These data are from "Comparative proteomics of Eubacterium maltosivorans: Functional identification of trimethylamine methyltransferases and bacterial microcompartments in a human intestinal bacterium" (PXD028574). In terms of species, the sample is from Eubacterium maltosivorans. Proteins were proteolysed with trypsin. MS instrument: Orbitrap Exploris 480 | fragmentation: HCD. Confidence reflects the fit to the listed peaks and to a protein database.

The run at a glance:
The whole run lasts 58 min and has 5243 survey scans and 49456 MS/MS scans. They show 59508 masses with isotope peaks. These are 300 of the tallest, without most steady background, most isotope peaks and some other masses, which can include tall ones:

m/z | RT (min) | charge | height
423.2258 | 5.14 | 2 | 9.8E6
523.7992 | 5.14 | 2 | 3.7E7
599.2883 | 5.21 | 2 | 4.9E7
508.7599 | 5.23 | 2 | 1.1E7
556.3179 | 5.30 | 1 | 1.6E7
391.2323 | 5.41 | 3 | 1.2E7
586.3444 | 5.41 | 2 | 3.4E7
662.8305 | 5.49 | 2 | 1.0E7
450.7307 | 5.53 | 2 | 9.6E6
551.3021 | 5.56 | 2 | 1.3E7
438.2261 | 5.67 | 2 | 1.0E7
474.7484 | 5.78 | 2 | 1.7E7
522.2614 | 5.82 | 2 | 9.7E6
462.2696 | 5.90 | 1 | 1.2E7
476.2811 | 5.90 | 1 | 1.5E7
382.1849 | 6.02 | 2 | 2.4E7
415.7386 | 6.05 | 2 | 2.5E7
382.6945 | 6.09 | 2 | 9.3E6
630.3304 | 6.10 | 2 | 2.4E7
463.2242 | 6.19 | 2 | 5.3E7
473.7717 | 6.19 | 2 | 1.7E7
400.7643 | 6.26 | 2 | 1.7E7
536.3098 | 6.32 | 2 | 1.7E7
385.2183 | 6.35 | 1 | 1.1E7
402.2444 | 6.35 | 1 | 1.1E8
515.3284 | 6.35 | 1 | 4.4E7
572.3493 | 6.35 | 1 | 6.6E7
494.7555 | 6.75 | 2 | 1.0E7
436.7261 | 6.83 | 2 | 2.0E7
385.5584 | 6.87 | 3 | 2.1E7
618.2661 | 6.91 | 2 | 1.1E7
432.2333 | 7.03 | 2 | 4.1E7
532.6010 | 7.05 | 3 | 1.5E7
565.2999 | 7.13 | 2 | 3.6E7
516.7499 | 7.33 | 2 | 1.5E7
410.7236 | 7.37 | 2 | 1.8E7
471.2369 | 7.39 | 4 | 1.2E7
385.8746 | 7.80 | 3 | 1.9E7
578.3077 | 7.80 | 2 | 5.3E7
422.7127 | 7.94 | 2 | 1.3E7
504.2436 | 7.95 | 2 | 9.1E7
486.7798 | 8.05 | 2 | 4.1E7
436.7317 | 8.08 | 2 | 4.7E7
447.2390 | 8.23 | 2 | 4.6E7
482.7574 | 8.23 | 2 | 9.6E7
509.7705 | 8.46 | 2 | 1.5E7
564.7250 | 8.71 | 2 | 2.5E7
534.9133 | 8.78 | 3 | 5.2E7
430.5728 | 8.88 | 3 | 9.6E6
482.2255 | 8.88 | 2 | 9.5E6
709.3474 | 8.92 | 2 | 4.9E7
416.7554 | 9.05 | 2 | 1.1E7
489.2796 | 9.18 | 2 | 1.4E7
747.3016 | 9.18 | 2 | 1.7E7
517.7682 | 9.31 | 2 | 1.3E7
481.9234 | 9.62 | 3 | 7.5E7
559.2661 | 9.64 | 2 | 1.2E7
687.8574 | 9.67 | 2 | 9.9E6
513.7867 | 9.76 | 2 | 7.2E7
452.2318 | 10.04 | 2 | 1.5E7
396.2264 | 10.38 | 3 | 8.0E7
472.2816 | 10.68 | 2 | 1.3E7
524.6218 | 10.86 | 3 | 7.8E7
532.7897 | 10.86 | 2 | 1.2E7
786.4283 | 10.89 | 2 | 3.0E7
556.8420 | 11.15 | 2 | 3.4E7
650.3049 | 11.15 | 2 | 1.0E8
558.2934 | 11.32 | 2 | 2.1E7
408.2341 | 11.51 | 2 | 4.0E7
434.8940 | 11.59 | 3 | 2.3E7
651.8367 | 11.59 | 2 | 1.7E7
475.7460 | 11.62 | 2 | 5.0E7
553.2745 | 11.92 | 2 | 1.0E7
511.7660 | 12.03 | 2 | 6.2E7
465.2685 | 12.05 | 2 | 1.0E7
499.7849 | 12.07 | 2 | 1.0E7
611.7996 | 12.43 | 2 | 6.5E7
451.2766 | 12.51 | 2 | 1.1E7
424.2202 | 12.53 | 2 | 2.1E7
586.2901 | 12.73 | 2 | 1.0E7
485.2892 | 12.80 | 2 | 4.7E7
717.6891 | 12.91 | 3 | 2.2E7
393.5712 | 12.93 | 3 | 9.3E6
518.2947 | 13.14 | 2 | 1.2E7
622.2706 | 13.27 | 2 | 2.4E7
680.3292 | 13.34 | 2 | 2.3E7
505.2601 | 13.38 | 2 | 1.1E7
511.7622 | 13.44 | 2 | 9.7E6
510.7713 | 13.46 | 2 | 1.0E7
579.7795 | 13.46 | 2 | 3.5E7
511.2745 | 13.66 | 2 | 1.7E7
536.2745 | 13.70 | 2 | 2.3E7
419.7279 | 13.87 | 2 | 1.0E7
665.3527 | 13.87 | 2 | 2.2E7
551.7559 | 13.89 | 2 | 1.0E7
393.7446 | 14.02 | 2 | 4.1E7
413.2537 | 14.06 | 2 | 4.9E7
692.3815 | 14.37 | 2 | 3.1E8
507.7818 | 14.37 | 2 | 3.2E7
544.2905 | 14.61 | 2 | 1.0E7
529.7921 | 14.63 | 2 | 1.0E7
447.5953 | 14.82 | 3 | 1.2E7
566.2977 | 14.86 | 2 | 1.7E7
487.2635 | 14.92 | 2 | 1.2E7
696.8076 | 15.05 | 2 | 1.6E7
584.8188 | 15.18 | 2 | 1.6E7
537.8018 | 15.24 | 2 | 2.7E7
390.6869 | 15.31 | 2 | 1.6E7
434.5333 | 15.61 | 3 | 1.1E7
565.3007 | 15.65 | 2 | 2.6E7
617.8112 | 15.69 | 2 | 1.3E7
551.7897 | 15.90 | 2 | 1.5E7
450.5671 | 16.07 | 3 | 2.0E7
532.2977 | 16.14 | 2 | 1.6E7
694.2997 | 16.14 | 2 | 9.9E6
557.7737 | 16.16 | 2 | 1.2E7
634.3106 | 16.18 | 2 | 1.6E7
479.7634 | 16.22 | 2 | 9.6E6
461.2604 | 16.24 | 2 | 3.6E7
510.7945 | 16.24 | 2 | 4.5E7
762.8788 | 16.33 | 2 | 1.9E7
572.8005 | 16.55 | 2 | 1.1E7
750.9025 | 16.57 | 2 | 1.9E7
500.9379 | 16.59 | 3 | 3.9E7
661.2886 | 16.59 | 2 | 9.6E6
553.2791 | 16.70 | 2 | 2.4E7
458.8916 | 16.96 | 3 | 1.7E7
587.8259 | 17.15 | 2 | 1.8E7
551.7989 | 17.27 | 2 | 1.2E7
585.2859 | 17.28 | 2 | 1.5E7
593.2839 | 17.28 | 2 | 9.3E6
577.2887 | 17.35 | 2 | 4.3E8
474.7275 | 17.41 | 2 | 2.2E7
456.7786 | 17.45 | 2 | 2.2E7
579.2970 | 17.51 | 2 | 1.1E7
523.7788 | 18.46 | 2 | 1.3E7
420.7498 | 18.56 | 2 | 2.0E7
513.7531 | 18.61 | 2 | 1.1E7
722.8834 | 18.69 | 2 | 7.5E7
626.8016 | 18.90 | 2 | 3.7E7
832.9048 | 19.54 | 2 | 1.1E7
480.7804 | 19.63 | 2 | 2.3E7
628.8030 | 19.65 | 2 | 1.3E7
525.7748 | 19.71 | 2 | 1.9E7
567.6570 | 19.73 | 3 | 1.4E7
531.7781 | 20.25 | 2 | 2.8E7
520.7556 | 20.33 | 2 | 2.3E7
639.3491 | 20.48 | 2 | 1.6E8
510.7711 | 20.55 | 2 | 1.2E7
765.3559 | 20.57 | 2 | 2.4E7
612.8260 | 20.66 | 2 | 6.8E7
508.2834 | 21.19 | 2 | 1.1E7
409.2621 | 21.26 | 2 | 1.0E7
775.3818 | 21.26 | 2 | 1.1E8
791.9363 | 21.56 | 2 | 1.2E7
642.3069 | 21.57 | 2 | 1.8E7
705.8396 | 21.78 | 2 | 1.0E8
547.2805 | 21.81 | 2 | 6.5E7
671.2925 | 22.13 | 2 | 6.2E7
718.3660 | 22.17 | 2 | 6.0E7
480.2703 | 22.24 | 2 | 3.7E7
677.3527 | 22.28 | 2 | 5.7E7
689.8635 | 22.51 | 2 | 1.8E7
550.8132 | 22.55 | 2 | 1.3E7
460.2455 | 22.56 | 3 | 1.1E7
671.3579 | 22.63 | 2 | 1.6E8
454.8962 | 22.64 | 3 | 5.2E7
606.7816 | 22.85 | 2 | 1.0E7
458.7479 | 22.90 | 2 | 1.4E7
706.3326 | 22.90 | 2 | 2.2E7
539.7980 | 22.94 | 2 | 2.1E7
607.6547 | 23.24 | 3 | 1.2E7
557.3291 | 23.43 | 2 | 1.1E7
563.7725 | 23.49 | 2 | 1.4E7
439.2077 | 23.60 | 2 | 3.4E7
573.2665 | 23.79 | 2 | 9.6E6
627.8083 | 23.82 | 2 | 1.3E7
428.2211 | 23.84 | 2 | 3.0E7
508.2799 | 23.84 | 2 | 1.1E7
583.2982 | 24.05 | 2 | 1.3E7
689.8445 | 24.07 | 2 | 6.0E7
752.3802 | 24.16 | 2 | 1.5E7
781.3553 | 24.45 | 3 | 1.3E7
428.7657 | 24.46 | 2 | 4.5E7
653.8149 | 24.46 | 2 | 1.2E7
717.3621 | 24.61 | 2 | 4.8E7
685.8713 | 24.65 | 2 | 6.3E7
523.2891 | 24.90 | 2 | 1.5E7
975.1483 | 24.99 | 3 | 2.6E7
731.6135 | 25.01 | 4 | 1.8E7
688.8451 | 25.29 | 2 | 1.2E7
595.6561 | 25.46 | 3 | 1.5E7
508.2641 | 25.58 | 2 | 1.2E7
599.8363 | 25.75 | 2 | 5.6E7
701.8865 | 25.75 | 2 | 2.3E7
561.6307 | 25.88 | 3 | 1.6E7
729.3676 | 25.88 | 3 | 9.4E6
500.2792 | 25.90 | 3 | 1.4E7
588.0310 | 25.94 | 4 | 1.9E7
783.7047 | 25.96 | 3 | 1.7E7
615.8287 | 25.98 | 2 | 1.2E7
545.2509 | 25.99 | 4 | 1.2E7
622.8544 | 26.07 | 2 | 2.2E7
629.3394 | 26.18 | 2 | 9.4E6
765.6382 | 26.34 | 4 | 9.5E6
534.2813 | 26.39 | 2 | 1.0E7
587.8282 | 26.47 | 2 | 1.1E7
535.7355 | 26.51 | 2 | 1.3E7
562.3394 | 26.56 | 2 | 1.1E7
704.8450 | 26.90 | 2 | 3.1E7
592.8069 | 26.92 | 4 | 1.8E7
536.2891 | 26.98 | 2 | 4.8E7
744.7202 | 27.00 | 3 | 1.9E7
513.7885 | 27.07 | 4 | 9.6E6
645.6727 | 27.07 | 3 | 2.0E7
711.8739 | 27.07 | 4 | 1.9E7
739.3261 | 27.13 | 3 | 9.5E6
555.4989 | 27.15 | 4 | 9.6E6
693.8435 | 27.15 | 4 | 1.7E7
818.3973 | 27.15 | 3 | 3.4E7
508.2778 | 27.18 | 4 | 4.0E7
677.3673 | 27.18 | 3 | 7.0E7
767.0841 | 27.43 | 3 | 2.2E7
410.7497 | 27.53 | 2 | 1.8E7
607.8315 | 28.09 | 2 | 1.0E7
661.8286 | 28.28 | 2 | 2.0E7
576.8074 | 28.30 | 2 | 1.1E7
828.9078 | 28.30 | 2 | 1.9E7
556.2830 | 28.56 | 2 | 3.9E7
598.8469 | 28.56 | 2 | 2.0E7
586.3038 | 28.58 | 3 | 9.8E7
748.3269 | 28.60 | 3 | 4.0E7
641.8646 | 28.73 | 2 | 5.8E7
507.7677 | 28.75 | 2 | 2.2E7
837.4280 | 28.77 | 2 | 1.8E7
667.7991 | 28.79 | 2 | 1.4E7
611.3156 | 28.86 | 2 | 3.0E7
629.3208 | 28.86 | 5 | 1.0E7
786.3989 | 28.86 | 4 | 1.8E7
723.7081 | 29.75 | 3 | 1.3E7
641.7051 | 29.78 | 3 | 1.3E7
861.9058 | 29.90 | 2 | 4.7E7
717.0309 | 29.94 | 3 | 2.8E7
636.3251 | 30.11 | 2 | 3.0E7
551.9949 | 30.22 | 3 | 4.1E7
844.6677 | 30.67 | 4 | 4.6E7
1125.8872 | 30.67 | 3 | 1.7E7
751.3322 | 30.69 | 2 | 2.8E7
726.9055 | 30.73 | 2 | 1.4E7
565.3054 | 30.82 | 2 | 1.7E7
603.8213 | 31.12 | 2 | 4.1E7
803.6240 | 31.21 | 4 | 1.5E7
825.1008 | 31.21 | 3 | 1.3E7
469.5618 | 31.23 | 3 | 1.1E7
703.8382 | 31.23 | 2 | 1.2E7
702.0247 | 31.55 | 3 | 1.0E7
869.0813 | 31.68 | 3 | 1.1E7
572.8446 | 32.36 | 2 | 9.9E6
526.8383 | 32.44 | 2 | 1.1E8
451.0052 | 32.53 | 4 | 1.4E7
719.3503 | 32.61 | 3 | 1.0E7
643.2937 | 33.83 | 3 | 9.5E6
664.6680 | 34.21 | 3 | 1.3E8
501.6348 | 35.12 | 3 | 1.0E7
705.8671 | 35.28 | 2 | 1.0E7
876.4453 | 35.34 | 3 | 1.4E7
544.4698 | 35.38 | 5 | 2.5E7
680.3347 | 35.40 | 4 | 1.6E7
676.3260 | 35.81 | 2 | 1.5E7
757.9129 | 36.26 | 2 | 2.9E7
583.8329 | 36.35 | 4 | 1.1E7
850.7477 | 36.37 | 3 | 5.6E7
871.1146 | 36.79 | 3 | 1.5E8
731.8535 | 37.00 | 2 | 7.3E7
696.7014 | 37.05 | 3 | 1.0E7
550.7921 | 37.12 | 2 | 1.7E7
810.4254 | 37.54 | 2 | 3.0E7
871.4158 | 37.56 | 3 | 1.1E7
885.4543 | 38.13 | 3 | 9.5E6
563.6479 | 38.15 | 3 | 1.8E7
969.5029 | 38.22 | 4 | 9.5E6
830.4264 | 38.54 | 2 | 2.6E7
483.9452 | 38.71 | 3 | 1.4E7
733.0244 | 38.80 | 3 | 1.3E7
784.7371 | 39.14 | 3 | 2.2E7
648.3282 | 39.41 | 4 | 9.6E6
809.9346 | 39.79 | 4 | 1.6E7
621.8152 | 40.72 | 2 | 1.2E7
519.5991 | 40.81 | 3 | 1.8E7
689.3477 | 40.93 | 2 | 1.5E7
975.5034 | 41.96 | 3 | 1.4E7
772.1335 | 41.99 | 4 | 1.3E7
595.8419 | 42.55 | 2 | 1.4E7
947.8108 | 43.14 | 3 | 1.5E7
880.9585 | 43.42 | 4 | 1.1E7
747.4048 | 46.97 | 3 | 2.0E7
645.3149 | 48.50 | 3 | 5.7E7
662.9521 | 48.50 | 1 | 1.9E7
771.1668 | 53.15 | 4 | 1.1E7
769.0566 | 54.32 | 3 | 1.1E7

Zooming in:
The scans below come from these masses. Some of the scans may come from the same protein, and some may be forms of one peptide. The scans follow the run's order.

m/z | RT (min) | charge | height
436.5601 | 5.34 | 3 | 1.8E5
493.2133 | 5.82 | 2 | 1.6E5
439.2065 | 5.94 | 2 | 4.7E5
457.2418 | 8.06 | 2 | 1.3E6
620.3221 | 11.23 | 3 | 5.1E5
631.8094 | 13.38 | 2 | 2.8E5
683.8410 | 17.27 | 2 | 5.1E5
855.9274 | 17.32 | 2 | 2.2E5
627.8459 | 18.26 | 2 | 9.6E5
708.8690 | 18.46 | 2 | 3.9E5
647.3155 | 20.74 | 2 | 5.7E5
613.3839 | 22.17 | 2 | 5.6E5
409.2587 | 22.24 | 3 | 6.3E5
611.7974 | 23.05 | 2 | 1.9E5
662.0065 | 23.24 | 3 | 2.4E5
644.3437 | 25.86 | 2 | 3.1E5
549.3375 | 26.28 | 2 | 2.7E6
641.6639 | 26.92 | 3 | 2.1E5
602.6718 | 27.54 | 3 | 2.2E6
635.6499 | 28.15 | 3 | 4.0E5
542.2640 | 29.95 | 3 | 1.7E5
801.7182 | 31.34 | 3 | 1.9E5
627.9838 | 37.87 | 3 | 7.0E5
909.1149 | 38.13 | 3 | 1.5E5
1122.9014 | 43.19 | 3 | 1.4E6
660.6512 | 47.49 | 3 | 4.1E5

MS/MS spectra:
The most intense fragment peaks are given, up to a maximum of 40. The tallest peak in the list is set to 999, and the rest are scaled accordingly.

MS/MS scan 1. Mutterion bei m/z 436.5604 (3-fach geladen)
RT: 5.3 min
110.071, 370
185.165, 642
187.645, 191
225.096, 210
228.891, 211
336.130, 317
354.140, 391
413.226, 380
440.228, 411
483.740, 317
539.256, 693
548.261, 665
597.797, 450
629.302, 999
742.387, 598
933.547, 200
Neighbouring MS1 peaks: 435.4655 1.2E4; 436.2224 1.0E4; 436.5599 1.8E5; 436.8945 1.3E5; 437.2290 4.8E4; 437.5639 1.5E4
Top candidate: IVESHITDHTR [99%]
Protein: Precorrin-2 C(20)-methyltransferase (cobI, A0A4P9CBA9)
Fragment ions: 629.302: y5; 539.256: y9-H2O^2; 548.261: y9^2; 185.165: a2; 742.387: y6; 597.797: y10^2; 440.228: y7^2; 354.140: int(ESH); 413.226: y3; 110.071: immonium H; 483.740: y8^2; 336.130: int(ESH-H2O); 225.096: int(SH)

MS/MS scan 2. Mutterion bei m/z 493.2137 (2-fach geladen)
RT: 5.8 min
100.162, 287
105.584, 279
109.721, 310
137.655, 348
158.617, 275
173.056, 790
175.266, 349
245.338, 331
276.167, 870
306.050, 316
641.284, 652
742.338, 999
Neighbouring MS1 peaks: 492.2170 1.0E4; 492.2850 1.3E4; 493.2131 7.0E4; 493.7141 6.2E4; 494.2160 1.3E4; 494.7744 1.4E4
Top candidate: DGATSYDTR [99%]
Protein: Bifunctional purine biosynthesis protein PurH (purH, A0A4P9C793)
Fragment ions: 742.338: y6; 276.167: y2; 173.056: b2; 641.284: y5

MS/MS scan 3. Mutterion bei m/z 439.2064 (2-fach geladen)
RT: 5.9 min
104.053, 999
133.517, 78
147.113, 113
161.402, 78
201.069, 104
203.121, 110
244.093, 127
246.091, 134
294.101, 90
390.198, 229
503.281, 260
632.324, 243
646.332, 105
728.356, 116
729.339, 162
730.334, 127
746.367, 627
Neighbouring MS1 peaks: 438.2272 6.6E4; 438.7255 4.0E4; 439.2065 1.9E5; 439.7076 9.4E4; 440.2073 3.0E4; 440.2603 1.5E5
Top candidate: MNELNEK [99%]
Protein: MarR family transcriptional regulator (CPZ25_019550, A0A4P9CCP0)
Fragment ions: 104.053: immonium M; 746.367: y6; 503.281: y4; 632.324: y5; 390.198: y3; 729.339: y6-NH3; 246.091: b2; 244.093: int(NE); 728.356: y6-H2O; 147.113: y1

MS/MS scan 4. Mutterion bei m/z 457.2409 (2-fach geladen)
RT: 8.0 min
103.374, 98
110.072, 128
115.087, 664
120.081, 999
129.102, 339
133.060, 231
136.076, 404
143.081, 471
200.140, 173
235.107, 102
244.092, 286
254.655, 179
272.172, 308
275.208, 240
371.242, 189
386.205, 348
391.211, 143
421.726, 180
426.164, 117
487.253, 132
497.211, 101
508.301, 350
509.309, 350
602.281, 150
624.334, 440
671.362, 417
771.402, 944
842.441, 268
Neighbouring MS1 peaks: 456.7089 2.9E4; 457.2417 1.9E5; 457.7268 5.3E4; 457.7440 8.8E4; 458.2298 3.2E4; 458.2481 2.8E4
Top candidate: AAFDYAKK [99%]
Protein: Isocitrate/isopropylmalate dehydrogenase family protein (CPZ25_000985, A0A4P9C3U4)
Fragment ions: 120.081: immonium F; 771.402: y6; 115.087: a2; 143.081: b2; 624.334: y5; 136.076: immonium Y; 509.309: y4; 386.205: y6^2; 129.102: y1-H2O; 842.441: y7; 275.208: y2; 421.726: y7^2; 200.140: int(AK); 426.164: int(FDY); 235.107: int(YA)

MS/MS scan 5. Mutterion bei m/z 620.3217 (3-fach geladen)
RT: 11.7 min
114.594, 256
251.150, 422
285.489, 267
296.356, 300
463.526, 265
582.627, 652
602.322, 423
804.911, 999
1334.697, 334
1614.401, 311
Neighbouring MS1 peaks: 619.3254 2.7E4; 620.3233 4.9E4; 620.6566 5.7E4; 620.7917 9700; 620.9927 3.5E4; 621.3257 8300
Top candidate: IHGGILNIRDNEDHQK [60%]
Protein: Bifunctional purine biosynthesis protein PurH (purH, A0A4P9C793), if the peptide is right
Fragment ions: 804.911: y14^2; 582.627: y15^3; 602.322: b11^2; 251.150: b2

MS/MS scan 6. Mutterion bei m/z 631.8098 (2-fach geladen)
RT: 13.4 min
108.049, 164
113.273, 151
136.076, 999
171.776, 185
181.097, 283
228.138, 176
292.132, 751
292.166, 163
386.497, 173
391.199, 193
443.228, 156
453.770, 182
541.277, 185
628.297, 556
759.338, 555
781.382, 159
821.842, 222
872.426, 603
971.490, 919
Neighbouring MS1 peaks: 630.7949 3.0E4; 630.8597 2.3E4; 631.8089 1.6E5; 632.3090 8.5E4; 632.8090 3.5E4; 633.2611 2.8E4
Top candidate: YQVLMHQGMR [90%]
Protein: MarR family transcriptional regulator (CPZ25_019550, A0A4P9CCP0)
Fragment ions: 136.076: immonium Y; 971.490: y8; 292.132: b2; 872.426: y7; 628.297: y5; 759.338: y6; 391.199: b3

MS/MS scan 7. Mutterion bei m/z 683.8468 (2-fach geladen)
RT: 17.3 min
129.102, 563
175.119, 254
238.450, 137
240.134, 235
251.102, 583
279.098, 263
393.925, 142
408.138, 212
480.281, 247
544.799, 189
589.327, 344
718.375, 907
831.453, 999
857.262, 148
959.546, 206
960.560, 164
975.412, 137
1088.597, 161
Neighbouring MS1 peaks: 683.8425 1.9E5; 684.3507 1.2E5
Top candidate: DYEKLEVVTDR [99%]
Protein: Bifunctional purine biosynthesis protein PurH (purH, A0A4P9C793)
Fragment ions: 831.453: y7; 718.375: y6; 251.102: a2; 589.327: y5; 279.098: b2; 175.119: y1; 480.281: y8^2; 408.138: b3; 959.546: y8; 544.799: y9^2; 1088.597: y9

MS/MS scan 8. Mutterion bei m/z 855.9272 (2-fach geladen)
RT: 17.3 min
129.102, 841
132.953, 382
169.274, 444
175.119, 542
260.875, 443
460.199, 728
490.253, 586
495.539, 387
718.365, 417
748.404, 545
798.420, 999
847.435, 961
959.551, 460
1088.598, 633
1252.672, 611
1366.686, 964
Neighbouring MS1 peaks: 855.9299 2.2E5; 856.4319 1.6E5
Relative to scan 7, the neutral mass is about 344.16 Da heavier. Recurring here: that scan's y1, y6, y8 and y9.
Top candidate: DTKDYEKLEVVTDR [99%]
Protein: Bifunctional purine biosynthesis protein PurH (purH, A0A4P9C793)
Fragment ions: 798.420: y13^2; 1366.686: y11; 460.199: b4; 1088.598: y9; 490.253: y4; 175.119: y1; 959.551: y8; 718.365: y6

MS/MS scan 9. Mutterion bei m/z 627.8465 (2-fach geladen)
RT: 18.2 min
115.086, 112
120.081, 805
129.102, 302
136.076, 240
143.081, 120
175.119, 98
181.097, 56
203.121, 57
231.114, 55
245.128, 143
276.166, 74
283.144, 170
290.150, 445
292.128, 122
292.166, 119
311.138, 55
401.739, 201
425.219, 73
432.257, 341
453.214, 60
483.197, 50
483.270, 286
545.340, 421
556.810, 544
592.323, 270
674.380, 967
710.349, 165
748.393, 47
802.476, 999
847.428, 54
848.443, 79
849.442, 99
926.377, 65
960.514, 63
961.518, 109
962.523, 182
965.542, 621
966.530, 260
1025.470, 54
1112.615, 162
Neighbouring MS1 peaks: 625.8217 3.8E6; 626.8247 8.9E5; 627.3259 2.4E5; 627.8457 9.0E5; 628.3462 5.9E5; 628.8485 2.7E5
Top candidate: AAFYKEIGVTR [99%]
Protein: Bifunctional purine biosynthesis protein PurH (purH, A0A4P9C793)
Fragment ions: 802.476: y7; 674.380: y6; 120.081: immonium F; 965.542: y8; 556.810: y9^2; 290.150: b3; 545.340: y5; 432.257: y4; 483.270: y8^2; 592.323: y10^2; 136.076: immonium Y; 401.739: y7^2; 283.144: int(FY-CO); 710.349: b6; 1112.615: y9; 143.081: b2; 292.166: int(YK); 115.086: a2; 961.518: b9-H2O; 175.119: y1; 276.166: y2; 425.219: a4; 453.214: b4; 311.138: int(FY)

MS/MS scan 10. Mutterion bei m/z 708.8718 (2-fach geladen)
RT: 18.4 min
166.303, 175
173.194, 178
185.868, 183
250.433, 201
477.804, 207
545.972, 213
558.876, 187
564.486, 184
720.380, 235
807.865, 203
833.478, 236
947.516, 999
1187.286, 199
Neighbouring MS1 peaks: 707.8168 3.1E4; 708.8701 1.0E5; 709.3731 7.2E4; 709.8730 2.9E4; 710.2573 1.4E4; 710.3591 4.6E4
Top candidate: SDGPIGGITVTANSK [60%]
Protein: 33 kDa chaperonin (hslO, A0A4P9C9L7), if the peptide is right
Fragment ions: 947.516: y10; 833.478: y8; 720.380: y7

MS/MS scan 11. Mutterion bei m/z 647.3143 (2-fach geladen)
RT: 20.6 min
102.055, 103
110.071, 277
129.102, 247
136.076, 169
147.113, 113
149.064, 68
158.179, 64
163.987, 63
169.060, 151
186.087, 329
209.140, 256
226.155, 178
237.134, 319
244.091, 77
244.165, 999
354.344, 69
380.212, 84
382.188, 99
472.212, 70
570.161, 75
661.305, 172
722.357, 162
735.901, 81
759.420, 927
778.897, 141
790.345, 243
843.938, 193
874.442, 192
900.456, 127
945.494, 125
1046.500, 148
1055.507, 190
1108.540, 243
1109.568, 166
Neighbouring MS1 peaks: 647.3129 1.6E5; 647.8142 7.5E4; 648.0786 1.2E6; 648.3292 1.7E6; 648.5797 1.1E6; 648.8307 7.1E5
Top candidate: GQYADPC[+71.0371]SIIR [35%]
Protein: Isocitrate/isopropylmalate dehydrogenase family protein (CPZ25_000985, A0A4P9C3U4), if the peptide is right
Fragment ions: 759.420: y6; 186.087: b2; 1108.540: y9; 874.442: y7; 136.076: immonium Y; 169.060: b2-NH3; 945.494: y8; 380.212: y6^2

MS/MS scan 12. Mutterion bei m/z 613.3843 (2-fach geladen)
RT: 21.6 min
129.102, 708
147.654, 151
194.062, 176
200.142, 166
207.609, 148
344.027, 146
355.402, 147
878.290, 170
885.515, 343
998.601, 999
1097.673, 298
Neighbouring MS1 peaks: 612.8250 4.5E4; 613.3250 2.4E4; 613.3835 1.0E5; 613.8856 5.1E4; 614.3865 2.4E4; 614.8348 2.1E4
Top candidate: KVLGGLLIQER [90%]
Protein: Bifunctional purine biosynthesis protein PurH (purH, A0A4P9C793)
Fragment ions: 998.601: y9; 885.515: y8; 1097.673: y10

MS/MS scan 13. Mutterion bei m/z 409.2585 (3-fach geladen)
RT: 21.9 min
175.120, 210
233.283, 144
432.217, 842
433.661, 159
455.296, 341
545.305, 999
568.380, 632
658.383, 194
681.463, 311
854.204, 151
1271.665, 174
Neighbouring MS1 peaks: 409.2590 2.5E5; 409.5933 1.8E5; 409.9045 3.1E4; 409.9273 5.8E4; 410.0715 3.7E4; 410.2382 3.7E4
Top candidate: KVLGGLLIQER [99%]
Protein: Bifunctional purine biosynthesis protein PurH (purH, A0A4P9C793)
Fragment ions: 545.305: y4; 432.217: y3; 568.380: b6; 455.296: b5; 681.463: b7; 175.120: y1; 658.383: y5

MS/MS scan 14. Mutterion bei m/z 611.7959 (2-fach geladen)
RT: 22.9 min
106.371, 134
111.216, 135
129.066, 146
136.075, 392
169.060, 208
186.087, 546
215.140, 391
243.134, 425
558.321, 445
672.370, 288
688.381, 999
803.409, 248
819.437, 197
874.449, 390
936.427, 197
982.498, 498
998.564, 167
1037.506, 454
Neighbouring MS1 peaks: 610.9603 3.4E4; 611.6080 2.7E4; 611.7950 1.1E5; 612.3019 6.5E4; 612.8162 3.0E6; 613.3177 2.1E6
Top candidate: GQYADPCSIIR [90%]
Protein: Isocitrate/isopropylmalate dehydrogenase family protein (CPZ25_000985, A0A4P9C3U4)
Fragment ions: 688.381: y6; 186.087: b2; 1037.506: y9; 136.075: immonium Y; 874.449: y8; 803.409: y7; 169.060: b2-NH3

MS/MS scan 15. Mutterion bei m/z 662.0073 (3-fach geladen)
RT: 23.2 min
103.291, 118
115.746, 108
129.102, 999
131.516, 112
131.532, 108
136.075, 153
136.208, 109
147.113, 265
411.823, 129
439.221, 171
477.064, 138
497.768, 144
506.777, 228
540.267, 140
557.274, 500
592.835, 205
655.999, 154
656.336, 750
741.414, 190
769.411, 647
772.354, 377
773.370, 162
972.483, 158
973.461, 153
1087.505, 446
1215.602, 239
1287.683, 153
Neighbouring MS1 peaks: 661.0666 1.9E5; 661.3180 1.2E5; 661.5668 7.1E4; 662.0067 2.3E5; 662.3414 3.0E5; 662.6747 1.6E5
Top candidate: RVDGEVLKDTVTMTYEK [99%]
Protein: Bifunctional purine biosynthesis protein PurH (purH, A0A4P9C793)
Fragment ions: 129.102: y1-H2O; 656.336: b6; 769.411: b7; 557.274: b5; 1087.505: y9; 772.354: y6; 147.113: y1; 1215.602: y10; 506.777: b9^2; 439.221: y3; 972.483: y8; 655.999: prec-H2O^3; 136.075: immonium Y; 497.768: b9-H2O^2; 540.267: y4

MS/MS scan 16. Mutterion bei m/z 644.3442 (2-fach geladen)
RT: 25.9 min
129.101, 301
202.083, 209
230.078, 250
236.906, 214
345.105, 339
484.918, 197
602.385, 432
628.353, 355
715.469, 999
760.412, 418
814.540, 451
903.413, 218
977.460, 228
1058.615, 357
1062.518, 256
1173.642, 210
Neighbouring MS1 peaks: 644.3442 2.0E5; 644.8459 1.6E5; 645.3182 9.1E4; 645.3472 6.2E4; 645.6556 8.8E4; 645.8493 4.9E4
Top candidate: NDDEVLTLQIK [99%]
Protein: 33 kDa chaperonin (hslO, A0A4P9C9L7)
Fragment ions: 715.469: y6; 814.540: y7; 602.385: y5; 1058.615: y9; 345.105: b3; 129.101: y1-H2O; 230.078: b2; 1173.642: y10; 202.083: a2

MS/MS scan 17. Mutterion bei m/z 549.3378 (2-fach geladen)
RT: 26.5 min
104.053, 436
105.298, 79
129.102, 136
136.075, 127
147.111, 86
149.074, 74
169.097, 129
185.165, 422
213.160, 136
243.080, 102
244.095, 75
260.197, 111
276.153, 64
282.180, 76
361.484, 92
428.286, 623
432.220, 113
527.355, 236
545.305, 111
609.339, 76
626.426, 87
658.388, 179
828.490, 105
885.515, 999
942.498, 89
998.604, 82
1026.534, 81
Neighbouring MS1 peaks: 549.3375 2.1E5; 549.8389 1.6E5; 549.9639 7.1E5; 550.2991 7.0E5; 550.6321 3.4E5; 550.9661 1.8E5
Compared with scan 13, the neutral mass is about 128.09 Da lighter. The peaks in common include scan 13's y3, y4 and y5.
Top candidate: VLGGLLIQER [99%]
Protein: Bifunctional purine biosynthesis protein PurH (purH, A0A4P9C793)
Fragment ions: 885.515: y8; 185.165: a2; 658.388: y5; 213.160: b2; 432.220: y3; 545.305: y4; 828.490: y7; 998.604: y9

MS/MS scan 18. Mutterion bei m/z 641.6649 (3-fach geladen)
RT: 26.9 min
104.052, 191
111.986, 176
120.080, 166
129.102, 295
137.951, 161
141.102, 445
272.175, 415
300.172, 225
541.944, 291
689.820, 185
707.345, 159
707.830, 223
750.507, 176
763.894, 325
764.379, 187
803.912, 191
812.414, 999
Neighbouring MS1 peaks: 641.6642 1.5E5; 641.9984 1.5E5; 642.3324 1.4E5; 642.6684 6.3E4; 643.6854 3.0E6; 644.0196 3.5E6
Top candidate: IWPLENC[+71.0371]IEHGGEKVK [30%]
Protein: Bifunctional purine biosynthesis protein PurH (purH, A0A4P9C793), if the peptide is right
Fragment ions: 812.414: y14^2; 272.175: a2; 763.894: y13^2; 129.102: y1-H2O; 541.944: y14^3; 300.172: b2; 803.912: y14-NH3^2; 707.345: y12^2

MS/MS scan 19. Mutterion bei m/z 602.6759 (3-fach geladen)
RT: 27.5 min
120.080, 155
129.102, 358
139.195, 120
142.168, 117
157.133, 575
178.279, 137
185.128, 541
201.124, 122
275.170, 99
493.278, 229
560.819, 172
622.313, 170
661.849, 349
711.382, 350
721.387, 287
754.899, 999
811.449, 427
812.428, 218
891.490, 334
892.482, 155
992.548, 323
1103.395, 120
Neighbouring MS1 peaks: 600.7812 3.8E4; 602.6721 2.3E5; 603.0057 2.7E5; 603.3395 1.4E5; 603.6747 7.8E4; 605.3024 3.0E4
Top candidate: ALISVSDKTGIVEFAQK [90%]
Protein: Bifunctional purine biosynthesis protein PurH (purH, A0A4P9C793)
Fragment ions: 754.899: y14^2; 157.133: a2; 185.128: b2; 811.449: y15^2; 129.102: y1-H2O; 711.382: y13^2; 661.849: y12^2; 891.490: y8; 992.548: y9; 721.387: y6; 493.278: y4; 560.819: y10^2; 622.313: y5; 120.080: immonium F; 201.124: int(IS); 275.170: y2

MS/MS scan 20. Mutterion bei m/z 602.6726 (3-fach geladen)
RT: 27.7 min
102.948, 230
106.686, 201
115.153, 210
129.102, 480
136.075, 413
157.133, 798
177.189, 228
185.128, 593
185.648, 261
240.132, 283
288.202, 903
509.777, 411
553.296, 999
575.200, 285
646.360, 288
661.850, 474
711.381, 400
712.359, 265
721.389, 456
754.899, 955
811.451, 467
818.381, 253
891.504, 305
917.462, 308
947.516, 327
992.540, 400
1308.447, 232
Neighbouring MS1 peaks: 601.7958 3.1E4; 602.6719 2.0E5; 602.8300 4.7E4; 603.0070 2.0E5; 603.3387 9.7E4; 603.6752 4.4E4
The same precursor as scan 19 and at about the same time. Recurring here: that scan's b2, y6, y8, y9, y12^2, y13^2, y14^2 and y15^2.
Top candidate: ALISVSDKTGIVEFAQK [90%]
Protein: Bifunctional purine biosynthesis protein PurH (purH, A0A4P9C793)
Fragment ions: 754.899: y14^2; 157.133: a2; 185.128: b2; 129.102: y1-H2O; 661.850: y12^2; 811.451: y15^2; 721.389: y6; 711.381: y13^2; 992.540: y9; 891.504: y8

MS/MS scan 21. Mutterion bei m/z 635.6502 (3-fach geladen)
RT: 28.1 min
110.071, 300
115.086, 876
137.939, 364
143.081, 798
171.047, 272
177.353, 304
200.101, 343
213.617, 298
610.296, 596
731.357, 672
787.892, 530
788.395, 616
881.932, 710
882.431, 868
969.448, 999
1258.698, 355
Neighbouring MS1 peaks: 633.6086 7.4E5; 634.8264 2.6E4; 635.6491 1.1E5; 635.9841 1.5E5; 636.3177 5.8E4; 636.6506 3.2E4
Top candidate: AAGMLLEHIGYMDEARK [90%]
Protein: Isocitrate/isopropylmalate dehydrogenase family protein (CPZ25_000985, A0A4P9C3U4)
Fragment ions: 969.448: y8; 115.086: a2; 882.431: y15^2 isotope; 143.081: b2; 881.932: y15^2; 731.357: y12^2; 788.395: y13^2 isotope; 610.296: y10^2; 787.892: y13^2; 200.101: b3; 110.071: immonium H

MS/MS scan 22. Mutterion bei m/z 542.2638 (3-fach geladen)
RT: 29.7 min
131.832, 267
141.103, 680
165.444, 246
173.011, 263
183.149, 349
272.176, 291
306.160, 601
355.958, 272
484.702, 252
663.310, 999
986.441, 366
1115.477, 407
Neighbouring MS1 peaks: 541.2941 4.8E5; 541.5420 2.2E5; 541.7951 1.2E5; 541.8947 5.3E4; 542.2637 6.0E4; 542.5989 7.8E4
Top candidate: IWPLENCIEHGGEK [60%]
Protein: Bifunctional purine biosynthesis protein PurH (purH, A0A4P9C793), if the peptide is right
Fragment ions: 663.310: y12^2; 1115.477: y10; 986.441: y9; 272.176: a2

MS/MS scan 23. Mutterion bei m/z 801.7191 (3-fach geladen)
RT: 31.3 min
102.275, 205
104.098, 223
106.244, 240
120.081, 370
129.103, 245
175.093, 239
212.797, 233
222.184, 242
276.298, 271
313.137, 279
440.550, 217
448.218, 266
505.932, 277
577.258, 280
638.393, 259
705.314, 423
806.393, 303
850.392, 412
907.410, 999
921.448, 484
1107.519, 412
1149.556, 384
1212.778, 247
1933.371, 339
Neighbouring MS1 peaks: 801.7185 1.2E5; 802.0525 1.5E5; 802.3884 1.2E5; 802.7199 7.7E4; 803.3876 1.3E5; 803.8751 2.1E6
Top candidate: GVHVNDDLAIDFTVTTQEGSER [90%]
Protein: Isocitrate/isopropylmalate dehydrogenase family protein (CPZ25_000985, A0A4P9C3U4)
Fragment ions: 907.410: y8; 921.448: b9; 705.314: y6; 850.392: b8; 1107.519: y10; 1149.556: b11; 120.081: immonium F; 577.258: y5; 448.218: y4; 129.103: a2

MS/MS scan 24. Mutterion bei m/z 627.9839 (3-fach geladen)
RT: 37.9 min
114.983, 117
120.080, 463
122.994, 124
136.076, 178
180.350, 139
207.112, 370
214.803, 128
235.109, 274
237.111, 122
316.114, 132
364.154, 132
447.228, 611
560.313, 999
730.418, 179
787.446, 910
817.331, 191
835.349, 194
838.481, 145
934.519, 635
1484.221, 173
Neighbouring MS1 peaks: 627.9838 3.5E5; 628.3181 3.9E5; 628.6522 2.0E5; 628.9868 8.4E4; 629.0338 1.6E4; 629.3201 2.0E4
Top candidate: AYEADPTSIFGGIIASNR [90%]
Protein: Bifunctional purine biosynthesis protein PurH (purH, A0A4P9C793)
Fragment ions: 560.313: y5; 787.446: y8; 934.519: y9; 447.228: y4; 120.080: immonium F; 207.112: a2; 235.109: b2; 835.349: b8; 817.331: b8-H2O; 730.418: y7; 136.076: immonium Y; 364.154: b3; 316.114: int(EAD)

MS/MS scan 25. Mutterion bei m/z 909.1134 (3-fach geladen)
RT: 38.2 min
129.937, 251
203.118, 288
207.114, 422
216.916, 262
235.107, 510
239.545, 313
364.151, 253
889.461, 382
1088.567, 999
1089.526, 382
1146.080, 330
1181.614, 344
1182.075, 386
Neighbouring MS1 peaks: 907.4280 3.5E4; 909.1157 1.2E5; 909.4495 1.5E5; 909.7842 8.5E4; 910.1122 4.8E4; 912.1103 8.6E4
Top candidate: AYEADPTSIFGGIIASNREIDADTAK [60%]
Protein: Bifunctional purine biosynthesis protein PurH (purH, A0A4P9C793), if the peptide is right
Fragment ions: 1088.567: y21^2; 235.107: b2; 207.114: a2; 889.461: y17^2; 1181.614: y23^2; 1146.080: y22^2; 364.151: b3

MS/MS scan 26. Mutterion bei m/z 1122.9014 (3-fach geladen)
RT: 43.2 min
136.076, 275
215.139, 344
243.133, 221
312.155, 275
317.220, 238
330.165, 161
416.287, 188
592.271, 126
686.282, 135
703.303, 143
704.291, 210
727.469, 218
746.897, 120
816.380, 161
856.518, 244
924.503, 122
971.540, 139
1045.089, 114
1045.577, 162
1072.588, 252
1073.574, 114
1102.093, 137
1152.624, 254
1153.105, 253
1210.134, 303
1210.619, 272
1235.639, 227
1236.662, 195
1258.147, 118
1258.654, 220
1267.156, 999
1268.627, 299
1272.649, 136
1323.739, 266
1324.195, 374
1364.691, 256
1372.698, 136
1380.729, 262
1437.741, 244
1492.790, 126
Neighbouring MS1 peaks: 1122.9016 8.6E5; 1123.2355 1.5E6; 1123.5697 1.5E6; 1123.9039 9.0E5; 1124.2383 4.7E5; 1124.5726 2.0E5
Top candidate: ELSYNNINDTNGALEILKEYTDEPTIVAVK [99%]
Protein: Bifunctional purine biosynthesis protein PurH (purH, A0A4P9C793)
Fragment ions: 1267.156: y23^2; 215.139: a2; 1210.134: y22^2; 136.076: immonium Y; 312.155: b3-H2O; 1380.729: y25^2; 1364.691: y12; 1152.624: y21^2; 1072.588: y10; 856.518: y8; 1437.741: y26^2; 317.220: y3; 1235.639: y11; 243.133: b2; 1258.654: y23-NH3^2; 727.469: y7; 704.291: b6-NH3; 416.287: y4; 330.165: b3; 816.380: b7-H2O; 703.303: b6-H2O; 971.540: y9; 1102.093: y20^2; 1492.790: y13; 924.503: y16^2; 746.897: y13^2; 1258.147: y23-H2O^2

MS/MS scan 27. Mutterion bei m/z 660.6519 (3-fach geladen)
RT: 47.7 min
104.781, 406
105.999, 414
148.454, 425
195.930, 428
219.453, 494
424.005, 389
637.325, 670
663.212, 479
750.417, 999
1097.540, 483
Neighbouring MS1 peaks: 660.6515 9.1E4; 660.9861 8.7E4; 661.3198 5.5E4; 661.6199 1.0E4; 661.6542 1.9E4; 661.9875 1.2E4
Top candidate: VFETTAAYDTMISDFLR [60%]
Protein: Bifunctional purine biosynthesis protein PurH (purH, A0A4P9C793), if the peptide is right
Fragment ions: 750.417: y6; 637.325: y5; 1097.540: y9

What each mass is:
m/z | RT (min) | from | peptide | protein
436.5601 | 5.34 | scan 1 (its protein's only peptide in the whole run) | IVESHITDHTR | cobI (rests on one peptide)
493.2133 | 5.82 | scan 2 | DGATSYDTR | purH
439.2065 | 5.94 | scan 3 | MNELNEK | MarR family transcriptional regulator (A0A4P9CCP0)
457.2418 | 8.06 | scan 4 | AAFDYAKK | Isocitrate/isopropylmalate dehydrogenase family protein (A0A4P9C3U4)
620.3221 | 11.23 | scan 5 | IHGGILNIRDNEDHQK (uncertain) | purH, if the peptide is right
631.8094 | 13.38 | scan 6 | YQVLMHQGMR | MarR family transcriptional regulator (A0A4P9CCP0)
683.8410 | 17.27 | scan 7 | DYEKLEVVTDR | purH
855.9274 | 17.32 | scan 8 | DTKDYEKLEVVTDR | purH
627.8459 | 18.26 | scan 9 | AAFYKEIGVTR | purH
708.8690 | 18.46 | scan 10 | SDGPIGGITVTANSK (uncertain) | hslO, if the peptide is right
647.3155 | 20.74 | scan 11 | GQYADPC[+71.0371]SIIR (only a guess) | Isocitrate/isopropylmalate dehydrogenase family protein (A0A4P9C3U4), if the peptide is right
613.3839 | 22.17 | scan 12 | KVLGGLLIQER | purH
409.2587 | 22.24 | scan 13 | KVLGGLLIQER | purH
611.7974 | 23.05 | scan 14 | GQYADPCSIIR | Isocitrate/isopropylmalate dehydrogenase family protein (A0A4P9C3U4)
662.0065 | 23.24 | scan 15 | RVDGEVLKDTVTMTYEK | purH
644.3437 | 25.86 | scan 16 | NDDEVLTLQIK | hslO
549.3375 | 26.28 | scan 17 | VLGGLLIQER | purH
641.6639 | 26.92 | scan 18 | IWPLENC[+71.0371]IEHGGEKVK (only a guess) | purH, if the peptide is right
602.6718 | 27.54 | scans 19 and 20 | ALISVSDKTGIVEFAQK | purH
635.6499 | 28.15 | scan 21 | AAGMLLEHIGYMDEARK | Isocitrate/isopropylmalate dehydrogenase family protein (A0A4P9C3U4)
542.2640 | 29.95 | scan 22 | IWPLENCIEHGGEK (uncertain) | purH, if the peptide is right
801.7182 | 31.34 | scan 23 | GVHVNDDLAIDFTVTTQEGSER | Isocitrate/isopropylmalate dehydrogenase family protein (A0A4P9C3U4)
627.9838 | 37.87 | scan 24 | AYEADPTSIFGGIIASNR | purH
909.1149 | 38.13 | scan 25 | AYEADPTSIFGGIIASNREIDADTAK (uncertain) | purH, if the peptide is right
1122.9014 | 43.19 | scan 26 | ELSYNNINDTNGALEILKEYTDEPTIVAVK | purH
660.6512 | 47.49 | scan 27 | VFETTAAYDTMISDFLR (uncertain) | purH, if the peptide is right

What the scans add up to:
- Scans 2, 7, 8, 9, 12, 13, 15, 17, 19, 20, 24 and 26: 10 peptides of Bifunctional purine biosynthesis protein PurH (purH, A0A4P9C793). These scans cover residues 3-19, 158-166, 191-207, 221-231, 244-273, 293-310 and 366-390 of its 510 residues. Scans 5, 18, 22, 25 and 27 may belong here too.
- Scans 3 and 6: 2 peptides of MarR family transcriptional regulator (CPZ25_019550, A0A4P9CCP0). These scans cover residues 1-7 and 15-24 of its 220 residues.
- Scans 4, 14, 21 and 23: 4 peptides of Isocitrate/isopropylmalate dehydrogenase family protein (CPZ25_000985, A0A4P9C3U4). These scans cover residues 177-198, 202-209 and 323-350 of its 401 residues. Scan 11 may belong here too.